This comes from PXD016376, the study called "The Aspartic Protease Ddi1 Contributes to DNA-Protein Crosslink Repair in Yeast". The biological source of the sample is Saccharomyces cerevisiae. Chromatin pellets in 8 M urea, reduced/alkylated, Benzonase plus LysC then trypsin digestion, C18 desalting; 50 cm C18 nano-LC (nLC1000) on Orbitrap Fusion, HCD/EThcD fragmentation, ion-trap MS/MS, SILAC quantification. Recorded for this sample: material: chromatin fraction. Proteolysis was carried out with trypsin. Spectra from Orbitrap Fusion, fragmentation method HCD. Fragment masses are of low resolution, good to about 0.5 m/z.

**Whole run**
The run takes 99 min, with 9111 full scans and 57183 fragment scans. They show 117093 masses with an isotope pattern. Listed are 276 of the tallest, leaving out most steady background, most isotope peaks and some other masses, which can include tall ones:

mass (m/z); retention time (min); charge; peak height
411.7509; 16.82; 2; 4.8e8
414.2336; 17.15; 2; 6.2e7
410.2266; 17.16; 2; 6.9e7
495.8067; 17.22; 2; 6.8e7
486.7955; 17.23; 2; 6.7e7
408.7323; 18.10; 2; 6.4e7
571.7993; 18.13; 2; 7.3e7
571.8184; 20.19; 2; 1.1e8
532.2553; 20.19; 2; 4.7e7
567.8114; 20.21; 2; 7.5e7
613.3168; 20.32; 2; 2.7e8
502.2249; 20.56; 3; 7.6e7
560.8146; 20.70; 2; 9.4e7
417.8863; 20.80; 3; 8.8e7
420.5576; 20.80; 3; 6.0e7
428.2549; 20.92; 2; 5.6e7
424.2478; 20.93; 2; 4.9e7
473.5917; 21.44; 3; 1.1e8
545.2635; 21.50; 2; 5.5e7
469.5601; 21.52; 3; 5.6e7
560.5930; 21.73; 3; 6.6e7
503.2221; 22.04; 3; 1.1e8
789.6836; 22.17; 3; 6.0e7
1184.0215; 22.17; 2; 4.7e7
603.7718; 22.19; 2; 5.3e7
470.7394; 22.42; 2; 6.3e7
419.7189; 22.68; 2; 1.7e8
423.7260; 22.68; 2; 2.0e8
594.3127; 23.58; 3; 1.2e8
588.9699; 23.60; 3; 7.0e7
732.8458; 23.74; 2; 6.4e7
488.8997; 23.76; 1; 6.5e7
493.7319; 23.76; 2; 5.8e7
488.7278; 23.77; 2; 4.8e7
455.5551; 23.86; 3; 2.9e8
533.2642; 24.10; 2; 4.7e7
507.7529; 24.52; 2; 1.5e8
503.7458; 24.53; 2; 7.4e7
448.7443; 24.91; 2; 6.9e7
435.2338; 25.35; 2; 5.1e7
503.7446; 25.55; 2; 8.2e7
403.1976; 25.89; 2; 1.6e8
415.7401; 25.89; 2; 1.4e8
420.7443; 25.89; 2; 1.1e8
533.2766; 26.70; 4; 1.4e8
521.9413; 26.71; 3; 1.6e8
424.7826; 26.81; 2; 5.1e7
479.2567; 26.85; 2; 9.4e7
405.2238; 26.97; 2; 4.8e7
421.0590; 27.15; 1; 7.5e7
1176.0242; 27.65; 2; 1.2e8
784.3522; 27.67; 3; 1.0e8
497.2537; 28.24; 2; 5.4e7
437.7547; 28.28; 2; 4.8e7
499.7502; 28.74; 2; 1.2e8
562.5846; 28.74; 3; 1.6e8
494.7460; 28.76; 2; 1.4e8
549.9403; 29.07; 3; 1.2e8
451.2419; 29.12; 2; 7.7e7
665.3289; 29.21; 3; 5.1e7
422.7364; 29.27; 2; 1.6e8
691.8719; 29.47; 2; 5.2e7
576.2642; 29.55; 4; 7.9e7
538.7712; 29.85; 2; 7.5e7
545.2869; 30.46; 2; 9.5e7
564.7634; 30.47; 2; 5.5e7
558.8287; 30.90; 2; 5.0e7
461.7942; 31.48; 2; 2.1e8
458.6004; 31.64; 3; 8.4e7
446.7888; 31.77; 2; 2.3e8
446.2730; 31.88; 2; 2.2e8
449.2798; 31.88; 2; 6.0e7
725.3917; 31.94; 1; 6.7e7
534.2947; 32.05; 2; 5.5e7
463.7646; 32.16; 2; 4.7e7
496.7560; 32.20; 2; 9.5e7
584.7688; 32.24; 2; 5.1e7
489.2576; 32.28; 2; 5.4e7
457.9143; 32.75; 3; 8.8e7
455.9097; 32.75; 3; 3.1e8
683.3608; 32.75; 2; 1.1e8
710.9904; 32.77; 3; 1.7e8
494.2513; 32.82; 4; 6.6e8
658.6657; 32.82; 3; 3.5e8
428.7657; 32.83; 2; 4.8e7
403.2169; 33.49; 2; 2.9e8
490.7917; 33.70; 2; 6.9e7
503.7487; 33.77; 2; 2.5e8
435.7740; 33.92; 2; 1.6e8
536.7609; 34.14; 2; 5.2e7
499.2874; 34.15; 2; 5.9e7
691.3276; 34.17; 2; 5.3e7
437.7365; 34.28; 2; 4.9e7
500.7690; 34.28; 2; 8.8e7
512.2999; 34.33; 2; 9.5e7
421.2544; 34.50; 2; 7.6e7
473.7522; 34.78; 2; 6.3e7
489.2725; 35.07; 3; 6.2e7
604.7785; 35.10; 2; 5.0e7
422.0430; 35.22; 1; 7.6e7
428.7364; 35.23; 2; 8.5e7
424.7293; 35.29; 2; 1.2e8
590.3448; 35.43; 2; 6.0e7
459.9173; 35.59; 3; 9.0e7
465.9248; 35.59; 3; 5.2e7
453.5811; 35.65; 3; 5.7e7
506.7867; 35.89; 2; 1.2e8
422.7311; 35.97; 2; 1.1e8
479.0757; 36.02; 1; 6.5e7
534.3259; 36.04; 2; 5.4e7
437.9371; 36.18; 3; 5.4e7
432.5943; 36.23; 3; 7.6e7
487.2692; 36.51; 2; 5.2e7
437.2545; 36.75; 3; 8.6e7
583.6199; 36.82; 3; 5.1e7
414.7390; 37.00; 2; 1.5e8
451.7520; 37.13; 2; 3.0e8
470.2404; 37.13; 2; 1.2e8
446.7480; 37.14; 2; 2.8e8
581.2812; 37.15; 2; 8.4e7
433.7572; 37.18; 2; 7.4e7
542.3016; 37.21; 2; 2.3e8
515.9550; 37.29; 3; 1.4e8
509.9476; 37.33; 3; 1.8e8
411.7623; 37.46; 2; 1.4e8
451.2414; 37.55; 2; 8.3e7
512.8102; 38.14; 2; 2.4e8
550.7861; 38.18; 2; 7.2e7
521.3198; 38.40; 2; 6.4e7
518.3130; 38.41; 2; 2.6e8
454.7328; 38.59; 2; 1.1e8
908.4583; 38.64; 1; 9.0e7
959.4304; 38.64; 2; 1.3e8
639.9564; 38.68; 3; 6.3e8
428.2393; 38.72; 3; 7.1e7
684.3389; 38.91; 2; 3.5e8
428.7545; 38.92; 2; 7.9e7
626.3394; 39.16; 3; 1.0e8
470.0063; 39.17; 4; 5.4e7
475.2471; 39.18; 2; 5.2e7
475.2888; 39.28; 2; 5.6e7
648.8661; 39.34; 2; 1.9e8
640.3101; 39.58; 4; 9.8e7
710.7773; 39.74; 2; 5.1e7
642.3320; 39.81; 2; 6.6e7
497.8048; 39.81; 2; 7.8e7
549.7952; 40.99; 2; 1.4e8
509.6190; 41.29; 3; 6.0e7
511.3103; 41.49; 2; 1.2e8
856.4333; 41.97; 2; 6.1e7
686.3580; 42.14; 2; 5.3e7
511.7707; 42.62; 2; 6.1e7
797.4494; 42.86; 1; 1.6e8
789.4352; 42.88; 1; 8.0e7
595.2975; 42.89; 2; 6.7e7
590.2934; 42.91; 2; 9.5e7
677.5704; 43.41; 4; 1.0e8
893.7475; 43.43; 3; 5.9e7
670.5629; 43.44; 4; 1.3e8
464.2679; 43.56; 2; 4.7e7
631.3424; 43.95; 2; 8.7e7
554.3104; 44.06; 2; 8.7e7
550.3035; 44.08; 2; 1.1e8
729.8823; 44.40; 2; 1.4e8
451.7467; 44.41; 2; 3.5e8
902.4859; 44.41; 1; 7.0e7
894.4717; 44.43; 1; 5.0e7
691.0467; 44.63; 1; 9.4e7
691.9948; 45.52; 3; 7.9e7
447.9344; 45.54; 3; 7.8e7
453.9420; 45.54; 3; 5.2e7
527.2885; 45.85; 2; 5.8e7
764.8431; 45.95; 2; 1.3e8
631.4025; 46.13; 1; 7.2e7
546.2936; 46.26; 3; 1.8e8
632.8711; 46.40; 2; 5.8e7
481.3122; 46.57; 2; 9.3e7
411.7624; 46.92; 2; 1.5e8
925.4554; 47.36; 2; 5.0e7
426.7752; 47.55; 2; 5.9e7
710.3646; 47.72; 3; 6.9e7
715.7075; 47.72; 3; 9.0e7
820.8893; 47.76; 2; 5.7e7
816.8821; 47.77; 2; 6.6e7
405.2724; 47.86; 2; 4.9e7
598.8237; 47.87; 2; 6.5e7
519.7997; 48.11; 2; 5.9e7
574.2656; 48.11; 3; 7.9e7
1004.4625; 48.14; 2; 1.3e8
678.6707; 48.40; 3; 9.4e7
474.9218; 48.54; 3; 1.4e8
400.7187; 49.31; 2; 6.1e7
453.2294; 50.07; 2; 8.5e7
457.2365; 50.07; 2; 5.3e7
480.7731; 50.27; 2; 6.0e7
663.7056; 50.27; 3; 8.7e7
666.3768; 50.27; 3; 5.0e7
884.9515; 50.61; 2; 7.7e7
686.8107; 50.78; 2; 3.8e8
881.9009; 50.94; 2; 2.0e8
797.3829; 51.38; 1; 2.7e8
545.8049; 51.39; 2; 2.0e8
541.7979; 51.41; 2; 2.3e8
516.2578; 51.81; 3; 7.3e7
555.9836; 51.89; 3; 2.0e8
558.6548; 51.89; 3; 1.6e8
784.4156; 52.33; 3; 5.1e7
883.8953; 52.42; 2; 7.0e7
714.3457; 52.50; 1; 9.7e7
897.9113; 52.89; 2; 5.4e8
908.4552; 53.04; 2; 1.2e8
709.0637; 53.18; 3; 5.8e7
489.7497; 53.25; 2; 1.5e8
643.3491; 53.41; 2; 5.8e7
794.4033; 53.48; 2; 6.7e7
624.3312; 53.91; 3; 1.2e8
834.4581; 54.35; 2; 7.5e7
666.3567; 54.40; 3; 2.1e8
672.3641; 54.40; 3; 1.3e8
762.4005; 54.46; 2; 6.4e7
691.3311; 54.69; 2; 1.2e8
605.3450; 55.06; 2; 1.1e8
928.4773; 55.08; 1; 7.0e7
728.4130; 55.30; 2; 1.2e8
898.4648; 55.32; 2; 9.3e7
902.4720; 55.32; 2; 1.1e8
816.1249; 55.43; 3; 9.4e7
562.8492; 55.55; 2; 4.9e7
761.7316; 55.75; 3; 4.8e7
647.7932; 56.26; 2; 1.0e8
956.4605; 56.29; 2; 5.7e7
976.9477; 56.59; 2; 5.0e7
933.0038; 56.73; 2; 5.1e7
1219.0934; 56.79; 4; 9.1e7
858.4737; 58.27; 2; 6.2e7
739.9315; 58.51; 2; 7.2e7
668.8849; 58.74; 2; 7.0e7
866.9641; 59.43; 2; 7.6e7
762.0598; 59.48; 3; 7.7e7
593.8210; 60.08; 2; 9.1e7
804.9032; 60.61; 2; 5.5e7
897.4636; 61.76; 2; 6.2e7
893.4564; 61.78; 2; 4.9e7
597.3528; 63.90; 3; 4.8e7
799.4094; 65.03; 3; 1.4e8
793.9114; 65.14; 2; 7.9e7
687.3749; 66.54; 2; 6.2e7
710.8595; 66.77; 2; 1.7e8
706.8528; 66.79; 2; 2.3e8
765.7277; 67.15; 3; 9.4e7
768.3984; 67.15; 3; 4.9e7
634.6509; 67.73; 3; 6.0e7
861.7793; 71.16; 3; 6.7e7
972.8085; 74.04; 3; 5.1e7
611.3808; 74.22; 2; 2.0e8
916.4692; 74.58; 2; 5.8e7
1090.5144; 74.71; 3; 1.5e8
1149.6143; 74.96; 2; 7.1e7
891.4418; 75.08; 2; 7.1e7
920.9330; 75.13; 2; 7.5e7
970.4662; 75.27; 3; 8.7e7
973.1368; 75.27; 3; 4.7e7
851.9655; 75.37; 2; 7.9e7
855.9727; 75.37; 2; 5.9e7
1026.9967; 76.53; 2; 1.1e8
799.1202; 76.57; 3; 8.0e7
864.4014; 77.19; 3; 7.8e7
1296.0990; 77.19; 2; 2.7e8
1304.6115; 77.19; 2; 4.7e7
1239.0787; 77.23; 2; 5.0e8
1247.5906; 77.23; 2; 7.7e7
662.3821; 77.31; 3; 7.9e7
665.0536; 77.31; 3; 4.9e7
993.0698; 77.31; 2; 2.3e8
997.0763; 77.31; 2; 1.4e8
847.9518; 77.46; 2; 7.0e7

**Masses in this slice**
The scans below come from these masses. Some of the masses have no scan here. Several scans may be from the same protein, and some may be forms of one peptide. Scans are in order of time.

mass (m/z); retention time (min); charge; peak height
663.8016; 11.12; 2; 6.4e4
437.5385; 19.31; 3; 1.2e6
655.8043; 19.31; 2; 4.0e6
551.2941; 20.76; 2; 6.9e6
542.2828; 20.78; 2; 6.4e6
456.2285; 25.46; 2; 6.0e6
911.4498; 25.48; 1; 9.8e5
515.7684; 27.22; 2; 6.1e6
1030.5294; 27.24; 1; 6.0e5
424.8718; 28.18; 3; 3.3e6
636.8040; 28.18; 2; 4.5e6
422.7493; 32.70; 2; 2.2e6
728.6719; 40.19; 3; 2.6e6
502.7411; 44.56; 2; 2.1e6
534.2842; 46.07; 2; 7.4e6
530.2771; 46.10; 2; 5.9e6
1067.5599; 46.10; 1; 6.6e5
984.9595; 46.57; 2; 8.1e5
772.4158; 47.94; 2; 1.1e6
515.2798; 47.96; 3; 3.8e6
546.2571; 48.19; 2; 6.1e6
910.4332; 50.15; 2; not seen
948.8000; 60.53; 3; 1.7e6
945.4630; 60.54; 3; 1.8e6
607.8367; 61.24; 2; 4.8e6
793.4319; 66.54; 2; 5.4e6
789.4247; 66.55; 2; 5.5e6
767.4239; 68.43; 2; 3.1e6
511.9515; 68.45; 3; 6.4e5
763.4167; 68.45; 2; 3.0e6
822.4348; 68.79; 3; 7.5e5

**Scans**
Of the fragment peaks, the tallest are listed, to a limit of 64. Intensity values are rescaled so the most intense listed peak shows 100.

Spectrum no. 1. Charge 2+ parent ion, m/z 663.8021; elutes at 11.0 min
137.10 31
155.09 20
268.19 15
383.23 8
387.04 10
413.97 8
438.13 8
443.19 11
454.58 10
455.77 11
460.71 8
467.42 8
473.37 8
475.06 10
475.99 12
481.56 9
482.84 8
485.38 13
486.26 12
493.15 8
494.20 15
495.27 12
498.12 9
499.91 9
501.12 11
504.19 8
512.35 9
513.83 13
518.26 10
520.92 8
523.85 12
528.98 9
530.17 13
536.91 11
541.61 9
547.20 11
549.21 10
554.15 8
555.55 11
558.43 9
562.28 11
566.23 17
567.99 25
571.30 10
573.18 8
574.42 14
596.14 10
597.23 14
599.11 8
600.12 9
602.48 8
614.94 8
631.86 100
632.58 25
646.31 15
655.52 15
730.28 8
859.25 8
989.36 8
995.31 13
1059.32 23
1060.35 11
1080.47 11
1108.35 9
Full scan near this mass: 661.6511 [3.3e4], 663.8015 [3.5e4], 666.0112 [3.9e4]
Ranked matches:
- R(+10.01)M(+15.99)EDGDEEALK(+8.01) (prob. 0.99)
Peak identities: {"y1-H2O": 137.10, "b9": 1059.32, "y1": 155.09, "y2": 268.19, "y5 or b5-H2O": 597.23, "a4 or b9²⁺": 530.17, "b9+i": 1060.35, "b3": 443.19, "b6": 730.28, "b7": 859.25}

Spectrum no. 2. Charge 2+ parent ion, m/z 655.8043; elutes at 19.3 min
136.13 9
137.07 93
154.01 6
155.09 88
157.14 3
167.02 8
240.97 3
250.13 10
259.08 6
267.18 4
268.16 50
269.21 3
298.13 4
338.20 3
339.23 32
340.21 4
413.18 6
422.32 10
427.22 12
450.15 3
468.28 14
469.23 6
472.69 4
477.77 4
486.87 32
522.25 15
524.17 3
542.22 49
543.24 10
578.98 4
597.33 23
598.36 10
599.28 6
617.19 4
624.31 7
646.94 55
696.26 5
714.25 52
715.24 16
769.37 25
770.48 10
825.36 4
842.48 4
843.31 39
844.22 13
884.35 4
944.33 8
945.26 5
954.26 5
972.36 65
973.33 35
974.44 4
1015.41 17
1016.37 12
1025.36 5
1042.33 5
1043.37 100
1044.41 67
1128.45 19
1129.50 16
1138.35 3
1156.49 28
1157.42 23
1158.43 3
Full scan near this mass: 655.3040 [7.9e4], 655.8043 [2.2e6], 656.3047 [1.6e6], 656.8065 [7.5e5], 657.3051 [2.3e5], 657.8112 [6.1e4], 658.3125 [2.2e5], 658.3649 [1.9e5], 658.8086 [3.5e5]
Relative to scan 1, the neutral mass is about 16.00 Da lighter. Shared peaks include that scan's y1 and y2. Moved by the same mass: scan 1's b3 to 427.22, b6 to 714.25, b7 to 843.31, b9 to 1043.37.
Ranked matches:
- R(+10.01)MEDGDEEALK(+8.01) (prob. 0.99)
Peak identities: {"b9": 1043.37, "y1-H2O": 137.07, "y1": 155.09, "b9+i": 1044.41, "b8": 972.36, "parent-H2O²⁺": 646.94, "b6": 714.25, "y2": 268.16, "b4": 542.22, "b7": 843.31, "b8+i": 973.33, "y3": 339.23, "b8²⁺": 486.87, "b10": 1156.49, "y7": 769.37, "y5": 597.33, "b10+i": 1157.42, "a10": 1128.45, "a9": 1015.41, "b6+i": 715.24, "b9²⁺": 522.25, "y4": 468.28, "b7+i": 844.22, "b3": 427.22, "y2-H2O": 250.13, "b4+i": 543.24, "y5+i": 598.36, "y7+i": 770.48, "b7²⁺": 422.32, "a8": 944.33, "y4+i": 469.23, "b5": 599.28, "b9-H2O": 1025.36, "b6-H2O": 696.26, "b8-H2O": 954.26, "b2": 298.13, "b7-H2O": 825.36, "y8": 884.35, "b4-H2O": 524.17}

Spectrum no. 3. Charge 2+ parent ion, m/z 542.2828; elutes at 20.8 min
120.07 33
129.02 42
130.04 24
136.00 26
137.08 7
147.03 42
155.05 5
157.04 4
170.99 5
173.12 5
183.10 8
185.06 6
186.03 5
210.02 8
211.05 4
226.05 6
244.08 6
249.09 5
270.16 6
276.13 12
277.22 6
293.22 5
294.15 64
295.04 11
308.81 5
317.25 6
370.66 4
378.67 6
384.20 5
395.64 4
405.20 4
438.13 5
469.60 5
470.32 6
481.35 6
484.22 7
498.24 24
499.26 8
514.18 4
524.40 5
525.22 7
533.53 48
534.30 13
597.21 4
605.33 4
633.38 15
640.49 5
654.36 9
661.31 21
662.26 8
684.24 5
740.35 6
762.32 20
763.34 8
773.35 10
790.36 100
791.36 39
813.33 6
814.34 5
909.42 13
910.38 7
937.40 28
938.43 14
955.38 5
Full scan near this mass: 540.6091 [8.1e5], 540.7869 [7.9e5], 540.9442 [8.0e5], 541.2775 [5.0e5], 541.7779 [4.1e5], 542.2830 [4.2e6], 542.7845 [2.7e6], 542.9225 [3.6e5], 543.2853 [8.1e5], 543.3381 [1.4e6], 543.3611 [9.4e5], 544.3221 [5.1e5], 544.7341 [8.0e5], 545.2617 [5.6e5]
Ranked matches:
- RINNYEFK (prob. 0.99)
Peak identities: {"b6": 790.36, "y2": 294.15, "parent-H2O²⁺": 533.53, "y1": 147.03, "a1": 129.02, "b6+i": 791.36, "imm. F": 120.07, "b7": 937.40, "imm. Y": 136.00, "b4": 498.24, "b5": 661.31, "a6": 762.32, "b7+i": 938.43, "y7-H2O or a7": 909.42, "y2-H2O": 276.13, "b6-NH3": 773.35, "b5+i": 662.26, "b4+i": 499.26, "b2": 270.16, "b3": 384.20, "y3-H2O": 405.20}

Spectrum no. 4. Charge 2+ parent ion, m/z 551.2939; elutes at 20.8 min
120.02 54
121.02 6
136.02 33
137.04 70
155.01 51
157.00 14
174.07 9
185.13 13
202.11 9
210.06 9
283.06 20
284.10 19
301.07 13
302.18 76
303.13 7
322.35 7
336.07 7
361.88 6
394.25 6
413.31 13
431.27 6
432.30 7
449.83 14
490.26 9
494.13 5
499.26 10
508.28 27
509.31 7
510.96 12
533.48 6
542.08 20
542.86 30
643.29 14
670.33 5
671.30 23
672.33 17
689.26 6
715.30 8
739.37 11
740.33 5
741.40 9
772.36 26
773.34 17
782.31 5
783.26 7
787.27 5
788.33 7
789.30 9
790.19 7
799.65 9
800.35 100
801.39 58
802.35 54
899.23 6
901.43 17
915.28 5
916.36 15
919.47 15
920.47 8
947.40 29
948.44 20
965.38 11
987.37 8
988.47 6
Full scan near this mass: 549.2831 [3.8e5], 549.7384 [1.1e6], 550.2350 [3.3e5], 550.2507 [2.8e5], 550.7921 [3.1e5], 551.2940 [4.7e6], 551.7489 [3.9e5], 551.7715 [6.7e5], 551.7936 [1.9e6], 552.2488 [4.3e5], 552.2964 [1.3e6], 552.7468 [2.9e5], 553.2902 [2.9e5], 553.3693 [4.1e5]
Ranked matches:
- R(+10.01)INNYEFK(+8.01) (prob. 0.99)
Peak identities: {"b6": 800.35, "y2": 302.18, "y1-H2O": 137.04, "b6+i": 801.39, "imm. F": 120.02, "y1": 155.01, "imm. Y": 136.02, "b7": 947.40, "b4": 508.28, "a6": 772.36, "b5": 671.30, "parent-H2O²⁺": 542.08, "b7+i": 948.44, "a7": 919.47, "a5": 643.29, "b4-H2O": 490.26, "b6-NH3": 783.26, "b4+i": 509.31, "y3": 431.27, "b3": 394.25, "b6-H2O": 782.31}

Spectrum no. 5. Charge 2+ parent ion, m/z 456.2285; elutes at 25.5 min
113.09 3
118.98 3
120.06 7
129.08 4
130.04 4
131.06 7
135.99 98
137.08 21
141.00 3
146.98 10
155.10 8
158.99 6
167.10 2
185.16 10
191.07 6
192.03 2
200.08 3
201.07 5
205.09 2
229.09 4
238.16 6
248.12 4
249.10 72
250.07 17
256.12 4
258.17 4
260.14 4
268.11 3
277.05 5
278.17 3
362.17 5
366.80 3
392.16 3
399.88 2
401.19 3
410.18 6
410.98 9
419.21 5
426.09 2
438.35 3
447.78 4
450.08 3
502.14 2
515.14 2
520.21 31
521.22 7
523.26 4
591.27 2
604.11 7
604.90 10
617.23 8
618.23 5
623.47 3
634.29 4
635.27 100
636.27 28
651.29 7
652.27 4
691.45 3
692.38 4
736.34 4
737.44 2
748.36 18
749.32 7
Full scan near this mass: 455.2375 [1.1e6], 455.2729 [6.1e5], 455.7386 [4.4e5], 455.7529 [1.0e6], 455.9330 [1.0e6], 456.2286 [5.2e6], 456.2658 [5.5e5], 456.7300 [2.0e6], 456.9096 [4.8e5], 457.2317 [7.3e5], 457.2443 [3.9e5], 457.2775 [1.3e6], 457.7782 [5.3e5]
Ranked matches:
- YIDTYAR(+10.01) (prob. 0.99)
Peak identities: {"y5": 635.27, "a2": 249.10, "y4": 520.21, "y5+i": 636.27, "y6": 748.36, "y1": 185.16, "y5-H2O": 617.23, "y4+i": 521.22, "y6+i": 749.32, "y2-H2O": 238.16, "b2": 277.05, "y3": 419.21, "y2": 256.12, "y3-H2O": 401.19, "b3": 392.16, "y1-H2O": 167.10}

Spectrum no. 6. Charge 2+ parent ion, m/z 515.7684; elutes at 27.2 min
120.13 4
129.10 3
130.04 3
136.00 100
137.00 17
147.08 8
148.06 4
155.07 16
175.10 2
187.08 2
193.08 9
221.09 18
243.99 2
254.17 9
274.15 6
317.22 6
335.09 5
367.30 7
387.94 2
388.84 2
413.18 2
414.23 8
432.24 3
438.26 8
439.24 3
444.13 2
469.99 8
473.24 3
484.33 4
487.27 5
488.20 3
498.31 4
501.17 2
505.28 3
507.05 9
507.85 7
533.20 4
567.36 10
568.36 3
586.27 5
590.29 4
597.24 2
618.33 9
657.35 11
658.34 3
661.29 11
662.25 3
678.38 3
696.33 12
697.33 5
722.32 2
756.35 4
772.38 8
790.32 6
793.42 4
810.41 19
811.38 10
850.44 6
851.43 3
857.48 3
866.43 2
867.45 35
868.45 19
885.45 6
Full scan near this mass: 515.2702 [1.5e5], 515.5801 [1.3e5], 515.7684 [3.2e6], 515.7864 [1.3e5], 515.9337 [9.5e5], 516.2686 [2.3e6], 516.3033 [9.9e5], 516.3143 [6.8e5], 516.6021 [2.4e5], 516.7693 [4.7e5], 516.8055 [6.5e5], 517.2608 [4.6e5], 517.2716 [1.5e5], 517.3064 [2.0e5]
Ranked matches:
- YGNEEALVK(+8.01) (prob. 0.99)
Peak identities: {"y8": 867.45, "y8+i": 868.45, "y7": 810.41, "b2": 221.09, "y1": 155.07, "y6": 696.33, "y5": 567.36, "y7+i": 811.38, "y2": 254.17, "a2": 193.08, "parent-H2O²⁺": 507.05, "y4": 438.26, "y3": 367.30, "y8-NH3": 850.44, "b3": 335.09, "y6+i": 697.33, "y7-NH3": 793.42, "y5+i": 568.36, "y6-H2O": 678.38, "y8-NH3+i": 851.43, "y4+i": 439.24}

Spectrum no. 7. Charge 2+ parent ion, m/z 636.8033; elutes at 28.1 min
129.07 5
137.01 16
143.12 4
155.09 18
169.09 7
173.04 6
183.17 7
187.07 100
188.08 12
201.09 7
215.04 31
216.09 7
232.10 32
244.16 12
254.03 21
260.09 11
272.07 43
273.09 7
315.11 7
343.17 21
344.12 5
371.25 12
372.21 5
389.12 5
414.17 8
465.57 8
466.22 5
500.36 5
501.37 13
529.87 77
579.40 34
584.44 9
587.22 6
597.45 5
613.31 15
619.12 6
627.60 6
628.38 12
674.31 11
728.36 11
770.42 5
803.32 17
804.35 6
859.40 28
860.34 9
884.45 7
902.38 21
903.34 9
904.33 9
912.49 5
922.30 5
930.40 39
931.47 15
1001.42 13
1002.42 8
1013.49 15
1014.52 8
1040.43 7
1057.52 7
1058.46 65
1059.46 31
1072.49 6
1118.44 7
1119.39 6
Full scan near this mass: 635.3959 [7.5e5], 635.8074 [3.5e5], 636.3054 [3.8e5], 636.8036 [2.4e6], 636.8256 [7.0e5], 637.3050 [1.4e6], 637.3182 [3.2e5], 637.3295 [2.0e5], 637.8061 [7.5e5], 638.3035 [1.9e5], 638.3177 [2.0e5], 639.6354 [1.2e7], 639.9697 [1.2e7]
Ranked matches:
- DVGAAMDR(+10.01)YEK(+8.01) (prob. 0.99)
Peak identities: {"a2": 187.07, "y9²⁺": 529.87, "y9": 1058.46, "b3": 272.07, "y7": 930.40, "y10²⁺": 579.40, "b2": 215.04, "y9+i": 1059.46, "y6": 859.40, "b3-H2O": 254.03, "b4": 343.17, "y1": 155.09, "y1-H2O": 137.01, "y4": 613.31, "y7+i": 931.47, "y8": 1001.42, "y8²⁺": 501.37, "a3": 244.16, "y5": 728.36, "y6+i": 860.34, "b5": 414.17, "y8+i": 1002.42, "b10": 1118.44, "a4": 315.11, "y9-H2O": 1040.43, "b10+i": 1119.39, "y7-H2O": 912.49}

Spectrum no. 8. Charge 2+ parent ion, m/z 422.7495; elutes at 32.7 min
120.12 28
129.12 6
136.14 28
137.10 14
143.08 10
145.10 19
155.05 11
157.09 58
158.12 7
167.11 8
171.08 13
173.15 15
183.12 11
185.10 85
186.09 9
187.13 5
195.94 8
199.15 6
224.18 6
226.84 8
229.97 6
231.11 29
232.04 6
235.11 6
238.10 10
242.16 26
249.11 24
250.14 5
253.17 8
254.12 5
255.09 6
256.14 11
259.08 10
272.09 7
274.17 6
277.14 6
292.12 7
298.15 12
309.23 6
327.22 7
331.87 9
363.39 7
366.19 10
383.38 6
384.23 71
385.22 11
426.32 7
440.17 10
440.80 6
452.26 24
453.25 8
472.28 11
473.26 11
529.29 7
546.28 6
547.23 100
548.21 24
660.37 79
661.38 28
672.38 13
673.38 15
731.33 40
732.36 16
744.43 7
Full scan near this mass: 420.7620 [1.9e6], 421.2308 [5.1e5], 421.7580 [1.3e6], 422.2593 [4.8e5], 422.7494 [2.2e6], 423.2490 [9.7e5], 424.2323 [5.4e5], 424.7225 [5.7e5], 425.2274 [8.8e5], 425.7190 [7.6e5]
Ranked matches:
- LALYGAAR(+10.01) (prob. 0.99)
Peak identities: {"y5": 547.23, "y1 or b2": 185.10, "y6": 660.37, "y4": 384.23, "a2": 157.09, "y7": 731.33, "imm. Y": 136.14, "y6+i": 661.38, "y5+i": 548.21, "y7+i": 732.36, "b3": 298.15, "y4+i": 385.22, "y2": 256.14, "y2-H2O": 238.10, "y7²⁺ or y4-H2O": 366.19, "b2-H2O or y1-H2O": 167.11, "y3": 327.22, "y5-H2O": 529.29, "y3-H2O": 309.23, "y5²⁺": 274.17}

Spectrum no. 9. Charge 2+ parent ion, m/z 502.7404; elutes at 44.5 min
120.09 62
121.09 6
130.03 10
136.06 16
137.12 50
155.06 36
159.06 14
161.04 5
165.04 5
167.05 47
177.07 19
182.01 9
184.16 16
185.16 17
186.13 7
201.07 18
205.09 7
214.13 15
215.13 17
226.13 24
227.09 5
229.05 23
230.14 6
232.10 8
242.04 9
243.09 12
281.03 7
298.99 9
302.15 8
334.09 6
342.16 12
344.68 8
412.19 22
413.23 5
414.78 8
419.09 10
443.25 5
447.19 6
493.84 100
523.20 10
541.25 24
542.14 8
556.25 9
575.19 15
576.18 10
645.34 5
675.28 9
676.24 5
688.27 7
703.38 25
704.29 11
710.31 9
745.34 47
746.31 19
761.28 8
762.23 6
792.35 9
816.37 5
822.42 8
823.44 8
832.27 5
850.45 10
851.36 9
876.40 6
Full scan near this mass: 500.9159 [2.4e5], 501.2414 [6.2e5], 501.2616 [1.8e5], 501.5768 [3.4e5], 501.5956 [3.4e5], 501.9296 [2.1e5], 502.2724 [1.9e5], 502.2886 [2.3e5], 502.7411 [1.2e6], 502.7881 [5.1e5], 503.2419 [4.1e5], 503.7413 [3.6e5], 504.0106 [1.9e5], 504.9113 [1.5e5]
Ranked matches:
- QMGFEWAK(+8.01) (prob. 0.99)
Peak identities: {"parent-H2O²⁺": 493.84, "imm. F": 120.09, "y1-H2O": 137.12, "y6": 745.34, "y1": 155.06, "y4": 541.25, "y2": 226.13, "y3": 412.19, "y6+i": 746.31, "b5-H2O": 575.19, "imm. W": 159.06, "b2-NH3": 243.09, "b7": 850.45, "y4-H2O": 523.20, "b2-H2O": 242.04, "b3-H2O": 298.99, "y4+i": 542.14, "a2": 232.10, "b6-H2O": 761.28, "y5²⁺": 344.68, "y5": 688.27, "y7": 876.40, "b4-NH3": 447.19, "b7-H2O": 832.27, "y3+i": 413.23}

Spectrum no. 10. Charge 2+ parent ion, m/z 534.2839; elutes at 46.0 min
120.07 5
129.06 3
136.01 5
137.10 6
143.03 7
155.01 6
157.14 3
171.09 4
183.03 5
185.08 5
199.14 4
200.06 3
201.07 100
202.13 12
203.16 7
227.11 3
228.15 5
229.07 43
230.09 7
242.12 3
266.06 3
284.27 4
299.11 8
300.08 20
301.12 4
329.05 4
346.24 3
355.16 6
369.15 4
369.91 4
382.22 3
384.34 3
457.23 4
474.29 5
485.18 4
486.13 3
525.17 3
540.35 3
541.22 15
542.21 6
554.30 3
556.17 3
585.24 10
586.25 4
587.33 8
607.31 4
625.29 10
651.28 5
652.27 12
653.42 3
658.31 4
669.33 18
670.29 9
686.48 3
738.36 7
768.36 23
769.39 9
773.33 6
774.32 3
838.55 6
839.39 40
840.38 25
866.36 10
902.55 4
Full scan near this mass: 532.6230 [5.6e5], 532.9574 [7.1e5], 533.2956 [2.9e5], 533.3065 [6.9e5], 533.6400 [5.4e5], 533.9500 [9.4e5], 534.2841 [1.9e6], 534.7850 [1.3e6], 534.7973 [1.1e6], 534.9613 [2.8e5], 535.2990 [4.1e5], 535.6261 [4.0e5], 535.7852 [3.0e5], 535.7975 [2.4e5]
Ranked matches:
- DLAVQWAEK(+8.01) (prob. 0.99)
Peak identities: {"a2": 201.07, "b2": 229.07, "y7": 839.39, "y7+i": 840.38, "y6": 768.36, "b3": 300.08, "y5": 669.33, "y4": 541.22, "y5-NH3": 652.27, "y5+i": 670.29, "y6+i": 769.39, "y3": 355.16, "y1": 155.01, "y1-H2O": 137.10, "y4+i": 542.21, "y5-H2O": 651.28, "y2": 284.27, "y5-NH3+i": 653.42, "y2-H2O": 266.06}

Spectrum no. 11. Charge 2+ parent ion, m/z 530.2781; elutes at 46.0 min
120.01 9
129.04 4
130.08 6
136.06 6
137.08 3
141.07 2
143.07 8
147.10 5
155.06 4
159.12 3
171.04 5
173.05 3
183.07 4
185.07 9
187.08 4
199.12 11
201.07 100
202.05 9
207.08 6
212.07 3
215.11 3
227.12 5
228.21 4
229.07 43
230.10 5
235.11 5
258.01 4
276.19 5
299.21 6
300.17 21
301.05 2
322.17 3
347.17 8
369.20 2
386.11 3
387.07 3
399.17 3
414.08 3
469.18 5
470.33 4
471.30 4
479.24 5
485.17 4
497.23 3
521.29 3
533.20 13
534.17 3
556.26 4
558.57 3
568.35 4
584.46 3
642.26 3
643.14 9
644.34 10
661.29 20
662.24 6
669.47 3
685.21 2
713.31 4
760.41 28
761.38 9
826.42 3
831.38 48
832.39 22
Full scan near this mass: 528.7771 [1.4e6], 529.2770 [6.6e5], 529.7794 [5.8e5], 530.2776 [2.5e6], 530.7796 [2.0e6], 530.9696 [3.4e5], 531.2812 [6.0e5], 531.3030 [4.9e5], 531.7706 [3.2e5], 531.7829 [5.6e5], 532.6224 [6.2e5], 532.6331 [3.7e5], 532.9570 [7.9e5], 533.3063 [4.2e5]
Against scan 10, the neutral mass is about 8.01 Da lighter. The peaks in common include that scan's b2 and b3. Shifted by that mass: that scan's y1 to 147.10, y2 to 276.19, y3 to 347.17, y4 to 533.20, y5 to 661.29.
Ranked matches:
- DLAVQWAEK (prob. 0.99)
Peak identities: {"a2": 201.07, "y7": 831.38, "b2": 229.07, "y6": 760.41, "y7+i": 832.39, "b3": 300.17, "y5": 661.29, "y4": 533.20, "y5-NH3": 644.34, "y6+i": 761.38, "y3": 347.17, "y5+i": 662.24, "y1-NH3": 130.08, "y1": 147.10, "y2": 276.19, "b6": 713.31, "y1-H2O": 129.04, "y4+i": 534.17, "b4": 399.17, "imm. W": 159.12}

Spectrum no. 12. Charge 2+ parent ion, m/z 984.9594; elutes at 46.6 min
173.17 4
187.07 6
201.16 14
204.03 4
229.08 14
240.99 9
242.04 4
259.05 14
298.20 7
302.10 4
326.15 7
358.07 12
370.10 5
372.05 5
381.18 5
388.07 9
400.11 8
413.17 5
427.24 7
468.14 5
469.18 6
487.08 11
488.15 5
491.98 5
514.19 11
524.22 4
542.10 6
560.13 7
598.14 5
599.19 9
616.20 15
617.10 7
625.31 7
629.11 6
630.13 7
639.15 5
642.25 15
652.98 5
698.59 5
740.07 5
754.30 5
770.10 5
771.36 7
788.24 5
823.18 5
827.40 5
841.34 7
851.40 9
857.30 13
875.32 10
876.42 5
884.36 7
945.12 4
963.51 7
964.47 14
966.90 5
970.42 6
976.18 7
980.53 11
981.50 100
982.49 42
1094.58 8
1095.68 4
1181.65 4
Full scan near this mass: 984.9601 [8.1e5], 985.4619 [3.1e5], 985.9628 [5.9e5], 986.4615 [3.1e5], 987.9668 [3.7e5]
Ranked matches:
- DIEEEGDSIPLEQSTNGK(+8.01) (prob. 0.99)
Peak identities: {"y9": 981.50, "y9+i": 982.49, "b5": 616.20, "y6": 642.25, "a2": 201.16, "b2": 229.08, "y9-NH3": 964.47, "b8-H2O": 857.30, "b3": 358.07, "y5": 514.19, "b4": 487.08, "b8": 875.32, "b5-NH3": 599.19, "y10": 1094.58, "y7": 771.36, "y9-H2O": 963.51, "b5+i": 617.10, "y4": 427.24, "y6-NH3": 625.31, "y3": 326.15, "y8": 884.36, "b9-H2O": 970.42, "b4-H2O": 469.18, "b7": 788.24, "b5-H2O": 598.14, "b8+i": 876.42, "y7-NH3": 754.30, "y11": 1181.65, "y10+i": 1095.68}

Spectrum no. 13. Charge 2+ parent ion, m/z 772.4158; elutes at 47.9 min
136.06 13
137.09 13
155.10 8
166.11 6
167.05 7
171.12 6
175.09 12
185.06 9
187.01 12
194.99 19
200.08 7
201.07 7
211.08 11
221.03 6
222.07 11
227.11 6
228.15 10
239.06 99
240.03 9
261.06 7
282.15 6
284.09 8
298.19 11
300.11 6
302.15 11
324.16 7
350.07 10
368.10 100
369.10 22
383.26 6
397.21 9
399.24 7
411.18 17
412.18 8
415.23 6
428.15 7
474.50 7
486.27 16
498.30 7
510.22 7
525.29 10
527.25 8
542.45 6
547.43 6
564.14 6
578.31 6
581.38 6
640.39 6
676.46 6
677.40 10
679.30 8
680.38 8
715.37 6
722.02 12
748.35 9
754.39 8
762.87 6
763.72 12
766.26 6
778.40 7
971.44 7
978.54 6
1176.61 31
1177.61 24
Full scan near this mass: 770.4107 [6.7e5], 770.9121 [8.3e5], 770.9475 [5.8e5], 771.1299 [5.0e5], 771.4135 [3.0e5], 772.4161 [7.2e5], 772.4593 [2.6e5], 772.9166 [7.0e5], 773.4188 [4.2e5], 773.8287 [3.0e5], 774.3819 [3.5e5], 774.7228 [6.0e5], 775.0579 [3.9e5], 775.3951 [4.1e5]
Ranked matches:
- THEPTTVVTYLFK(+8.01) (prob. 0.99)
Peak identities: {"b3": 368.10, "b2": 239.06, "y10": 1176.61, "y10+i": 1177.61, "b3+i": 369.10, "y1-H2O": 137.09, "imm. Y": 136.06, "y12²⁺": 722.02, "y2": 302.15, "a2": 211.08, "b3-H2O": 350.07, "y3-H2O": 397.21, "b7-H2O": 748.35, "y2-H2O": 284.09, "y5": 679.30, "y1": 155.10, "y6": 778.40, "y4": 578.31, "b7": 766.26, "y8": 978.54, "b2-H2O": 221.03, "y3": 415.23}

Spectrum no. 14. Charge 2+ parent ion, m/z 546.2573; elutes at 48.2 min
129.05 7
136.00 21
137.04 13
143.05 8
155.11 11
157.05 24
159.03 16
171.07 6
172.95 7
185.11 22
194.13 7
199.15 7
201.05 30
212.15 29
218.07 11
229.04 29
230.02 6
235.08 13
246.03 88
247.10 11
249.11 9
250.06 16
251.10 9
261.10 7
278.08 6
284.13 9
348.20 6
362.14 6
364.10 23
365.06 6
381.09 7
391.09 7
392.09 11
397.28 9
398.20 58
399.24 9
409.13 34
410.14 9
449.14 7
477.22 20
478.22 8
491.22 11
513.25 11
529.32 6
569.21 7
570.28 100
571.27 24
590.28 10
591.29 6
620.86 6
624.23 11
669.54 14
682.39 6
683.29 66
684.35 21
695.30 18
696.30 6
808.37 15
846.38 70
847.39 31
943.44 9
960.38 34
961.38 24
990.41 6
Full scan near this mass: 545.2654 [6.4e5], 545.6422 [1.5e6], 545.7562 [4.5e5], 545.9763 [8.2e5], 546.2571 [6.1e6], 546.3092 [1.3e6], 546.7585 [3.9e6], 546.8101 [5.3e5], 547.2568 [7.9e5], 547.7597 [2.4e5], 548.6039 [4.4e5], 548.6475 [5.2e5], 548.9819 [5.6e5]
Ranked matches:
- MNYLGDWGK(+8.01) (prob. 0.99)
Peak identities: {"y5": 570.28, "b2": 246.03, "y7": 846.38, "y6": 683.29, "y3": 398.20, "y8": 960.38, "b3": 409.13, "y7+i": 847.39, "b2-NH3": 229.04, "y2": 212.15, "y5+i": 571.27, "y8+i": 961.38, "y6+i": 684.35, "imm. Y": 136.00, "imm. W": 159.03, "a2": 218.07, "b3-NH3": 392.09, "y1": 155.11, "y4": 513.25, "y3+i": 399.24, "y8-NH3": 943.44, "b3+i": 410.14, "y2-H2O": 194.13, "b3-H2O": 391.09}

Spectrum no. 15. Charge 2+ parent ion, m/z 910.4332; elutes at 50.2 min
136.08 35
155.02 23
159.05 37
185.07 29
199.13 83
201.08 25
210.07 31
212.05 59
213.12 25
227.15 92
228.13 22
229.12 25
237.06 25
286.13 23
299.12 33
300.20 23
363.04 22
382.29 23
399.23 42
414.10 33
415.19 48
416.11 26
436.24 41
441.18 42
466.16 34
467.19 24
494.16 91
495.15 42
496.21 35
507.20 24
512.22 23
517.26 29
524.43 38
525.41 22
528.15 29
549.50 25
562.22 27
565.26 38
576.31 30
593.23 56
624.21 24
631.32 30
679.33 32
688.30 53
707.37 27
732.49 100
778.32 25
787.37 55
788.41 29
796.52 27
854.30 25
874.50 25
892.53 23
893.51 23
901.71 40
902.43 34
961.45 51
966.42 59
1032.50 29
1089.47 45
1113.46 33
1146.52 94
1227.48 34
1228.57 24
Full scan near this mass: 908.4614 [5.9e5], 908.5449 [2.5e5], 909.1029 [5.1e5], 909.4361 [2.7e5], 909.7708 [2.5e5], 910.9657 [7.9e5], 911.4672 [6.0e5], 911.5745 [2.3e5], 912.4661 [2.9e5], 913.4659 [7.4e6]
Ranked matches:
- DLQHVNFGMVQGMSTR (prob. 0.98)
Peak identities: {"y13²⁺": 732.49, "y4 or b4": 494.16, "y9": 966.42, "b5": 593.23, "parent-H2O²⁺": 901.71, "y11": 1227.48, "y10": 1113.46, "y6": 679.33, "b5-NH3": 576.31, "b6": 707.37, "y14²⁺": 796.52, "y7": 778.32, "a2": 201.08, "b2": 229.12, "b7": 854.30, "y11+i": 1228.57, "b8-H2O": 893.51, "y3": 363.04}

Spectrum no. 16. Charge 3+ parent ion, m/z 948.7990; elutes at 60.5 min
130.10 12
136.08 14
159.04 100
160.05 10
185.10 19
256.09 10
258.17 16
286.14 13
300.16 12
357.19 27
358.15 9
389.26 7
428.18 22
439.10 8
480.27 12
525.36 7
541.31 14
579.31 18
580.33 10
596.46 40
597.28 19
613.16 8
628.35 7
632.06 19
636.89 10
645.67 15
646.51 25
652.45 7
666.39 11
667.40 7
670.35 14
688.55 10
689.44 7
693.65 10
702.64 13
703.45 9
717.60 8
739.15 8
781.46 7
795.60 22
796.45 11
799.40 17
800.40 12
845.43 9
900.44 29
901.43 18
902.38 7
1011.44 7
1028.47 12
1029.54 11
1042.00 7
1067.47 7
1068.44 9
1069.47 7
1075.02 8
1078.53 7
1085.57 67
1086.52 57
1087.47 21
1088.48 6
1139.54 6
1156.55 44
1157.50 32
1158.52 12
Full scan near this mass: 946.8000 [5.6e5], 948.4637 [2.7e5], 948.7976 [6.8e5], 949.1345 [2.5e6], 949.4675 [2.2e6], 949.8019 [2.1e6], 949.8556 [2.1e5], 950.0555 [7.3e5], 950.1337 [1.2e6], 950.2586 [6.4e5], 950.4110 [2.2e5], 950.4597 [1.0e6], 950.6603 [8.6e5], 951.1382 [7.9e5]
Ranked matches:
- LTHQVSSC(+57.02)YDVLWVAGQTEELATAR(+10.01) (prob. 0.99)
Peak identities: {"imm. W": 159.04, "y10": 1085.57, "y10+i": 1086.52, "y11": 1156.55, "b10²⁺": 596.46, "y11+i": 1157.50, "y8": 900.44, "y3": 357.19, "y4": 428.18, "b13²⁺": 795.60, "y1": 185.10, "b5": 579.31, "y8+i": 901.43, "y7": 799.40, "y5": 541.31, "y6": 670.35, "imm. Y": 136.08, "b12²⁺": 702.64, "y9": 1028.47, "b4": 480.27, "b6": 666.39, "y2": 256.09, "y3+i": 358.15, "y7-H2O": 781.46, "y10-H2O": 1067.47, "y9-NH3": 1011.44, "y6-H2O": 652.45, "y12²⁺": 628.35, "y11-NH3": 1139.54}

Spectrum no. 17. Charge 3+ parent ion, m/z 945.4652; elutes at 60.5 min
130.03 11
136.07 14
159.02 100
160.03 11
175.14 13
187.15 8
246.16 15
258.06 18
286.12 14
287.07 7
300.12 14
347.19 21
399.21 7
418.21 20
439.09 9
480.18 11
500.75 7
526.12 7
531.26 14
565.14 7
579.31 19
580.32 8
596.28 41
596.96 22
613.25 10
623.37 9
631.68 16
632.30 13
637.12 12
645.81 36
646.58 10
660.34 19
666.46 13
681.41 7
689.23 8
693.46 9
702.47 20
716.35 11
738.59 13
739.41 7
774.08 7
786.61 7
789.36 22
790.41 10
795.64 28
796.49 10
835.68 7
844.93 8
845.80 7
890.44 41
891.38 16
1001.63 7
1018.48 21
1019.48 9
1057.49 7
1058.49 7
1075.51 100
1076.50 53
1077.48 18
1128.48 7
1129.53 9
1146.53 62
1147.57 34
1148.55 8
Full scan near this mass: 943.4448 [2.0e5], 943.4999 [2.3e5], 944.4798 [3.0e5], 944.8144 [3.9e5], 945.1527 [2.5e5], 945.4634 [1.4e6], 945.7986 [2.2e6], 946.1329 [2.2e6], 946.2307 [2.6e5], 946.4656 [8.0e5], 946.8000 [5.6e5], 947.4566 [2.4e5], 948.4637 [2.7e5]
Relative to scan 16, the neutral mass is about 10.00 Da lighter. Shared peaks include that scan's b4, b5, b6, b10²⁺, b12²⁺ and b13²⁺. Moved by the same mass: scan 16's y1 to 175.14, y2 to 246.16, y3 to 347.19, y4 to 418.21, y5 to 531.26.
Ranked matches:
- LTHQVSSC(+57.02)YDVLWVAGQTEELATAR (prob. 0.99)
Peak identities: {"imm. W": 159.02, "y10": 1075.51, "y11": 1146.53, "y8": 890.44, "b10²⁺": 596.28, "b11²⁺": 645.81, "y11+i": 1147.57, "b13²⁺": 795.64, "y7": 789.36, "y3": 347.19, "y9": 1018.48, "y4": 418.21, "b12²⁺": 702.47, "b5": 579.31, "y6": 660.34, "y8+i": 891.38, "y2": 246.16, "y5": 531.26, "imm. Y": 136.07, "b6": 666.46, "y1": 175.14, "b4": 480.18, "y13²⁺": 716.35, "y7+i": 790.41, "b12-H2O²⁺": 693.46, "y12²⁺": 623.37, "y9+i": 1019.48, "y11-NH3": 1129.53, "b5+i": 580.32, "a2": 187.15, "b14²⁺": 844.93, "y10-H2O": 1057.49}

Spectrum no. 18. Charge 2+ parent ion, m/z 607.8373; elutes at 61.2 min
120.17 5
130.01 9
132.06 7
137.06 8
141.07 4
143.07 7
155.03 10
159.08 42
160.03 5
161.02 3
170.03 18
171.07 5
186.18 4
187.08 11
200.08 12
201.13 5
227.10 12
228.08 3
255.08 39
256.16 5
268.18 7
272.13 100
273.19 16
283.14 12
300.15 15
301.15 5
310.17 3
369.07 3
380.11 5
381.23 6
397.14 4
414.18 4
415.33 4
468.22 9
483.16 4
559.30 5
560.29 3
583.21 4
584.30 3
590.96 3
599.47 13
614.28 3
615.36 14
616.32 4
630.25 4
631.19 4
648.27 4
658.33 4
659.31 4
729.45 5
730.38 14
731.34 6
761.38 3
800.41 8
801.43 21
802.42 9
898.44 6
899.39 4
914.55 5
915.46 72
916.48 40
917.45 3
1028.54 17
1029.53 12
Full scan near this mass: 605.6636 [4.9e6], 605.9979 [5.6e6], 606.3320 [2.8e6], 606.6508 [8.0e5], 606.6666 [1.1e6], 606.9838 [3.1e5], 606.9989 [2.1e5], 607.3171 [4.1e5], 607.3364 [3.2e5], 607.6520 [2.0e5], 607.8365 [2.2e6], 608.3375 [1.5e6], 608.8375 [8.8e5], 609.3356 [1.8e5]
Ranked matches:
- WINADFSLLK(+8.01) (prob. 0.99)
Peak identities: {"a2": 272.13, "y8": 915.46, "y8+i": 916.48, "y7": 801.43, "y9": 1028.54, "b2": 300.15, "y6": 730.38, "y5": 615.36, "b2-NH3": 283.14, "y9+i": 1029.53, "y1": 155.03, "y7+i": 802.42, "b4-NH3 or y4": 468.22, "y1-H2O": 137.06, "y2": 268.18, "y3": 381.23, "y8-NH3": 898.44, "y6+i": 731.34, "imm. F": 120.17, "b3": 414.18, "y8-NH3+i": 899.39, "b3-NH3": 397.14, "y5+i": 616.32, "b5-NH3": 583.21}

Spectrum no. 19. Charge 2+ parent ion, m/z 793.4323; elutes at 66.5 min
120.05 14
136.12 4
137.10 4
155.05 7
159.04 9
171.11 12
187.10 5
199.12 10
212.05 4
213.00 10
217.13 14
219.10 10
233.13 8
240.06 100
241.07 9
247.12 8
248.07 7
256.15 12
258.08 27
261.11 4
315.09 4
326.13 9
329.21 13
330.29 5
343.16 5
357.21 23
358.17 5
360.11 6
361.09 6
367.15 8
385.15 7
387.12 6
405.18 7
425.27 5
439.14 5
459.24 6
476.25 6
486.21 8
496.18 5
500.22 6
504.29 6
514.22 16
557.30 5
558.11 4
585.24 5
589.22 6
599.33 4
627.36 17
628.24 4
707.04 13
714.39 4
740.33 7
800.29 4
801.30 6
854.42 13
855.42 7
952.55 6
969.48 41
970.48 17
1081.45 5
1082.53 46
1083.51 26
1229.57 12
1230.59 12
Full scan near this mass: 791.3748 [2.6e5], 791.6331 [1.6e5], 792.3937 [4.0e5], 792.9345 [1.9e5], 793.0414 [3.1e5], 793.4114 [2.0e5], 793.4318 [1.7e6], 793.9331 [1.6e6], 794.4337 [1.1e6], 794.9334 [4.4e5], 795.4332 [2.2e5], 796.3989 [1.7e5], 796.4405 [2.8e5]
Ranked matches:
- GTVVFLDNILEETK(+8.01) (prob. 0.99)
Peak identities: {"b3-H2O": 240.06, "y9": 1082.53, "y8": 969.48, "b3": 258.08, "y9+i": 1083.51, "b4": 357.21, "y5": 627.36, "y8+i": 970.48, "y4": 514.22, "imm. F": 120.05, "y7": 854.42, "a4": 329.21, "y10": 1229.57, "y2": 256.15, "b2": 159.04, "y3-H2O": 367.15, "b5-H2O": 486.21, "y1": 155.05, "y3": 385.15, "y7+i": 855.42, "y6": 740.33, "a5": 476.25, "b5": 504.29, "y4-H2O": 496.18, "b4+i": 358.17, "y5+i": 628.24, "b6-H2O": 599.33}

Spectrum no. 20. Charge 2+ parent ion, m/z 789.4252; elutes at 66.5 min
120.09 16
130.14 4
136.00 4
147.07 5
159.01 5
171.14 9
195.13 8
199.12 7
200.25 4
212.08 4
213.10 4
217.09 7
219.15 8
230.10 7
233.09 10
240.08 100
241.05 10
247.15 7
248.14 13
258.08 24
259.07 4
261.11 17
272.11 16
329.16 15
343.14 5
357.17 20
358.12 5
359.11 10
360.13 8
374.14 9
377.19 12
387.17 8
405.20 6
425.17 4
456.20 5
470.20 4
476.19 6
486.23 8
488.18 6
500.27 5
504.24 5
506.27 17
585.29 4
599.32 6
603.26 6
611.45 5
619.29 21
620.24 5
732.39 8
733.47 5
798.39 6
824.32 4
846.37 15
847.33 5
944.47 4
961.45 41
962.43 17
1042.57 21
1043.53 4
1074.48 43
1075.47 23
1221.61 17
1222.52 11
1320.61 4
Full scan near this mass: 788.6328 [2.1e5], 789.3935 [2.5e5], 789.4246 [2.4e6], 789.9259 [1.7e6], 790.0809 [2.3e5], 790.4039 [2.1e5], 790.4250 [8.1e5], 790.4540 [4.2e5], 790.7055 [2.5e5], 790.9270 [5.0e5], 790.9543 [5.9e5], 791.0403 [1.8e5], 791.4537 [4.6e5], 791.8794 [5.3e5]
Relative to scan 19, this peptide measures about 8.01 Da lighter. Recurring here: scan 19's b2, b3, b4 and b5. Moved by the same mass: that scan's y1 to 147.07, y2 to 248.14, y3 to 377.19, y4 to 506.27, y5 to 619.29.
Ranked matches:
- GTVVFLDNILEETK (prob. 0.99)
Peak identities: {"b3-H2O": 240.08, "y9": 1074.48, "y8": 961.45, "b3": 258.08, "y9+i": 1075.47, "y5": 619.29, "b4": 357.17, "y8+i": 962.43, "y10": 1221.61, "y4": 506.27, "imm. F": 120.09, "y7 or b8": 846.37, "a4": 329.16, "y2": 248.14, "y3": 377.19, "y10+i": 1222.52, "y3-H2O": 359.11, "b5-H2O": 486.23, "b6-H2O": 599.32, "a5": 476.19, "y4-H2O": 488.18, "y1": 147.07, "y10²⁺": 611.45, "b2": 159.01, "b5": 504.24, "y5+i": 620.24, "b4+i": 358.12, "y1-NH3": 130.14, "y11": 1320.61, "y8-NH3": 944.47}

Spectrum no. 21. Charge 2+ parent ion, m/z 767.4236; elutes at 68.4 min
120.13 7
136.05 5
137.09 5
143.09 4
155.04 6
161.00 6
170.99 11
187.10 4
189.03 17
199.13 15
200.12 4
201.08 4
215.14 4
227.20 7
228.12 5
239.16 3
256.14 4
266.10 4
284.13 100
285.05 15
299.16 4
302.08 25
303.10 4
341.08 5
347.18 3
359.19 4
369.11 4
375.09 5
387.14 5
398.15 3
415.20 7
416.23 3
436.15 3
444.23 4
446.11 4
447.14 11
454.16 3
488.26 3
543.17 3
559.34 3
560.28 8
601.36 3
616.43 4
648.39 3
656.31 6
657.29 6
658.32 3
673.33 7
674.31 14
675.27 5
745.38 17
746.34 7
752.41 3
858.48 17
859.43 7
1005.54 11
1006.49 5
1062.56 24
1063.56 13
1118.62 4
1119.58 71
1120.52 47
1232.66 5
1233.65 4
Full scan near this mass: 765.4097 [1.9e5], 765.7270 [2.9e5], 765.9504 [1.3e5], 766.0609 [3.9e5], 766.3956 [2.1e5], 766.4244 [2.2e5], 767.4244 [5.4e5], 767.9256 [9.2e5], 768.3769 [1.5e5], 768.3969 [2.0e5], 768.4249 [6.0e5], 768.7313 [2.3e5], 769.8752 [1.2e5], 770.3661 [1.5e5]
Ranked matches:
- STIIGGFLANLYEK(+8.01) (prob. 0.99)
Peak identities: {"y2": 284.13, "y10": 1119.58, "y10+i": 1120.52, "b3": 302.08, "y9": 1062.56, "y7": 858.48, "b2": 189.03, "y6": 745.38, "y5": 674.31, "y9+i": 1063.56, "b2-H2O": 170.99, "y3": 447.14, "y8": 1005.54, "y4": 560.28, "b4": 415.20, "y6+i": 746.34, "y7+i": 859.43, "imm. F": 120.13, "y12²⁺": 673.33, "y5-H2O": 656.31, "y1": 155.04, "a2": 161.00, "y8+i": 1006.49, "a4": 387.14, "y5+i": 675.27, "imm. Y": 136.05, "y1-H2O": 137.09, "y2-H2O": 266.10, "a5": 444.23, "b5-H2O": 454.16, "y4-NH3": 543.17}

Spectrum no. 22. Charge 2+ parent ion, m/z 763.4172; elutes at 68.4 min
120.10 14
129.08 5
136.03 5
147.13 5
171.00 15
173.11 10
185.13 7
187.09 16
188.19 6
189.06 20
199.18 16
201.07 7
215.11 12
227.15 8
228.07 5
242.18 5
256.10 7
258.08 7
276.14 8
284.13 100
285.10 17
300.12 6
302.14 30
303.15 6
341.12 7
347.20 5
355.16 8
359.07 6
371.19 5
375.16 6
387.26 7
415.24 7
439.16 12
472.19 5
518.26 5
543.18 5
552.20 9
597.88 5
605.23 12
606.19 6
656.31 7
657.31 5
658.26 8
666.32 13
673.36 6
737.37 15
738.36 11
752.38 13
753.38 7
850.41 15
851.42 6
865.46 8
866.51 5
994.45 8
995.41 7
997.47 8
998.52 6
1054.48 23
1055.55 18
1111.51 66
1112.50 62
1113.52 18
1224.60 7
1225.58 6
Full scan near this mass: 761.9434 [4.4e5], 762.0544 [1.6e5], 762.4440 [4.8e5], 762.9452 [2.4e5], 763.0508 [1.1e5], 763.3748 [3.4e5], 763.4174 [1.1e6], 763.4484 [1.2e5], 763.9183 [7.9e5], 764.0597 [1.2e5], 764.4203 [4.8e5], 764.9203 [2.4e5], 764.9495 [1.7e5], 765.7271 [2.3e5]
Relative to scan 21, this peptide measures about 8.01 Da lighter. Shared peaks include that scan's b2, b3 and b4. Shifted by that mass: scan 21's y1 to 147.13, y2 to 276.14, y3 to 439.16, y4 to 552.20, y5 to 666.32.
Ranked matches:
- STIIGGFLANLYEK (prob. 0.99)
Peak identities: {"b3-H2O": 284.13, "y10": 1111.51, "b3": 302.14, "y9": 1054.48, "b2": 189.06, "y9+i": 1055.55, "y6": 737.37, "y7": 850.41, "b2-H2O": 171.00, "imm. F": 120.10, "y5": 666.32, "y3": 439.16, "y4": 552.20, "y2": 276.14, "b7-H2O": 658.26, "y8": 997.47, "y11": 1224.60, "y2-H2O": 258.08, "b4": 415.24, "a4": 387.26, "y11+i": 1225.58, "y8+i": 998.52, "y7+i": 851.42, "y1-H2O": 129.08, "imm. Y": 136.03, "b5": 472.19, "y1": 147.13}

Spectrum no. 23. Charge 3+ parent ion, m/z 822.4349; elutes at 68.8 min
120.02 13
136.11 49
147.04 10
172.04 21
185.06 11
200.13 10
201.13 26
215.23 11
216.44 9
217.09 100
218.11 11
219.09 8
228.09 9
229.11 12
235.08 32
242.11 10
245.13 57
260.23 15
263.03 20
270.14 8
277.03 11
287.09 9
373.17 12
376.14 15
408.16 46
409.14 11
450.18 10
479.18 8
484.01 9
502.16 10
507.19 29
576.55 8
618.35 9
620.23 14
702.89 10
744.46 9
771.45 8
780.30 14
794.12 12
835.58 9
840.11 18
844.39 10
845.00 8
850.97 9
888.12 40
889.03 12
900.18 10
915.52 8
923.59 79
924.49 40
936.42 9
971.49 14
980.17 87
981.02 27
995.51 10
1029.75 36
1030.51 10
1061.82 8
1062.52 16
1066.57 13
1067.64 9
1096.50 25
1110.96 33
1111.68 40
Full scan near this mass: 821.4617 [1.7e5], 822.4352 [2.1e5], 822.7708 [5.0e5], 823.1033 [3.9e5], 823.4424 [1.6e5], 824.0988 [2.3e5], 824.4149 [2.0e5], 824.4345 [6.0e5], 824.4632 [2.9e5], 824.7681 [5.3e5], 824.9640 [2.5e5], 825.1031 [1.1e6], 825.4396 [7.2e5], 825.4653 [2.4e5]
Ranked matches:
- MIYVIASQQDLHAAQFFEILK (prob. 0.99)
Peak identities: {"a2": 217.09, "y17²⁺": 980.17, "y16²⁺": 923.59, "b2": 245.13, "imm. Y": 136.11, "b3": 408.16, "y15²⁺": 888.12, "y7": 924.49, "y18²⁺": 1029.75, "y19²⁺": 1110.96, "b4": 507.19, "y2": 260.23, "y13²⁺": 780.30, "b5": 620.23, "imm. F": 120.02, "y9": 1066.57, "y3": 373.17, "b3+i": 409.14, "y1": 147.04, "y14²⁺": 844.39, "y4": 502.16, "y8": 995.51, "b15²⁺ or y14-H2O²⁺": 835.58, "y9+i": 1067.64, "b14²⁺ or y13-H2O²⁺": 771.45}

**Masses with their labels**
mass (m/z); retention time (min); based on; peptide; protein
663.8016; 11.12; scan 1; R(+10.01)M(+15.99)EDGDEEALK(+8.01); YDR341C
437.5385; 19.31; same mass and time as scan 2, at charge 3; R(+10.01)MEDGDEEALK(+8.01); YDR341C
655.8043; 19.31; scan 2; R(+10.01)MEDGDEEALK(+8.01); YDR341C
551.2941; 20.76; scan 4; R(+10.01)INNYEFK(+8.01); YDR341C
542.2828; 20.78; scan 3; RINNYEFK; YDR341C
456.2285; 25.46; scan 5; YIDTYAR(+10.01); YDR341C
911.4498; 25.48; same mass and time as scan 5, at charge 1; YIDTYAR(+10.01); YDR341C
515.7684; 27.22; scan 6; YGNEEALVK(+8.01); YDR341C
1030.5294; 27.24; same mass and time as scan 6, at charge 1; YGNEEALVK(+8.01); YDR341C
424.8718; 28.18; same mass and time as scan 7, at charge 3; DVGAAMDR(+10.01)YEK(+8.01); YDR341C
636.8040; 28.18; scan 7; DVGAAMDR(+10.01)YEK(+8.01); YDR341C
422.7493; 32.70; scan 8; LALYGAAR(+10.01); YDR341C
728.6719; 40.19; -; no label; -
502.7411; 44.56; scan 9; QMGFEWAK(+8.01); YDR341C
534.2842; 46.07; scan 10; DLAVQWAEK(+8.01); YDR341C
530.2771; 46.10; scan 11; DLAVQWAEK; YDR341C
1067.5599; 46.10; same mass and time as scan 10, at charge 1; DLAVQWAEK(+8.01); YDR341C
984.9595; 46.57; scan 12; DIEEEGDSIPLEQSTNGK(+8.01); YDR341C
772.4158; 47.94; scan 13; THEPTTVVTYLFK(+8.01); YDR341C
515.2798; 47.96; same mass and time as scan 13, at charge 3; THEPTTVVTYLFK(+8.01); YDR341C
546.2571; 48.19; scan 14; MNYLGDWGK(+8.01); YDR341C
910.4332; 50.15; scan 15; DLQHVNFGMVQGMSTR; YDR341C
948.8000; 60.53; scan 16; LTHQVSSC(+57.02)YDVLWVAGQTEELATAR(+10.01); YDR341C
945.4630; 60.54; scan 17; LTHQVSSC(+57.02)YDVLWVAGQTEELATAR; YDR341C
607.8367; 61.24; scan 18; WINADFSLLK(+8.01); YDR341C
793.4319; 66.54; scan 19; GTVVFLDNILEETK(+8.01); YDR341C
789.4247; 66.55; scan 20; GTVVFLDNILEETK; YDR341C
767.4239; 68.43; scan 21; STIIGGFLANLYEK(+8.01); YDR341C
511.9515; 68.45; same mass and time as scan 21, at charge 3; STIIGGFLANLYEK(+8.01); YDR341C
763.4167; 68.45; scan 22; STIIGGFLANLYEK; YDR341C
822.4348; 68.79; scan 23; MIYVIASQQDLHAAQFFEILK; YDR341C

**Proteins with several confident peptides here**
- Scans 1, 2, 3, 4, 5, 6, 7, 8, 9, 10, 11, 12, 13, 14, 15, 16, 17, 18, 19, 20, 21, 22 and 23: 17 peptides of Arginine--tRNA ligase, cytoplasmic (YDR341C, Q05506). These scans cover residues 85-93, 165-178, 186-194, 206-214, 230-247, 254-264, 277-283, 351-361, 367-411, 413-426, 467-474, 511-520 and 544-589 of its 607 residues.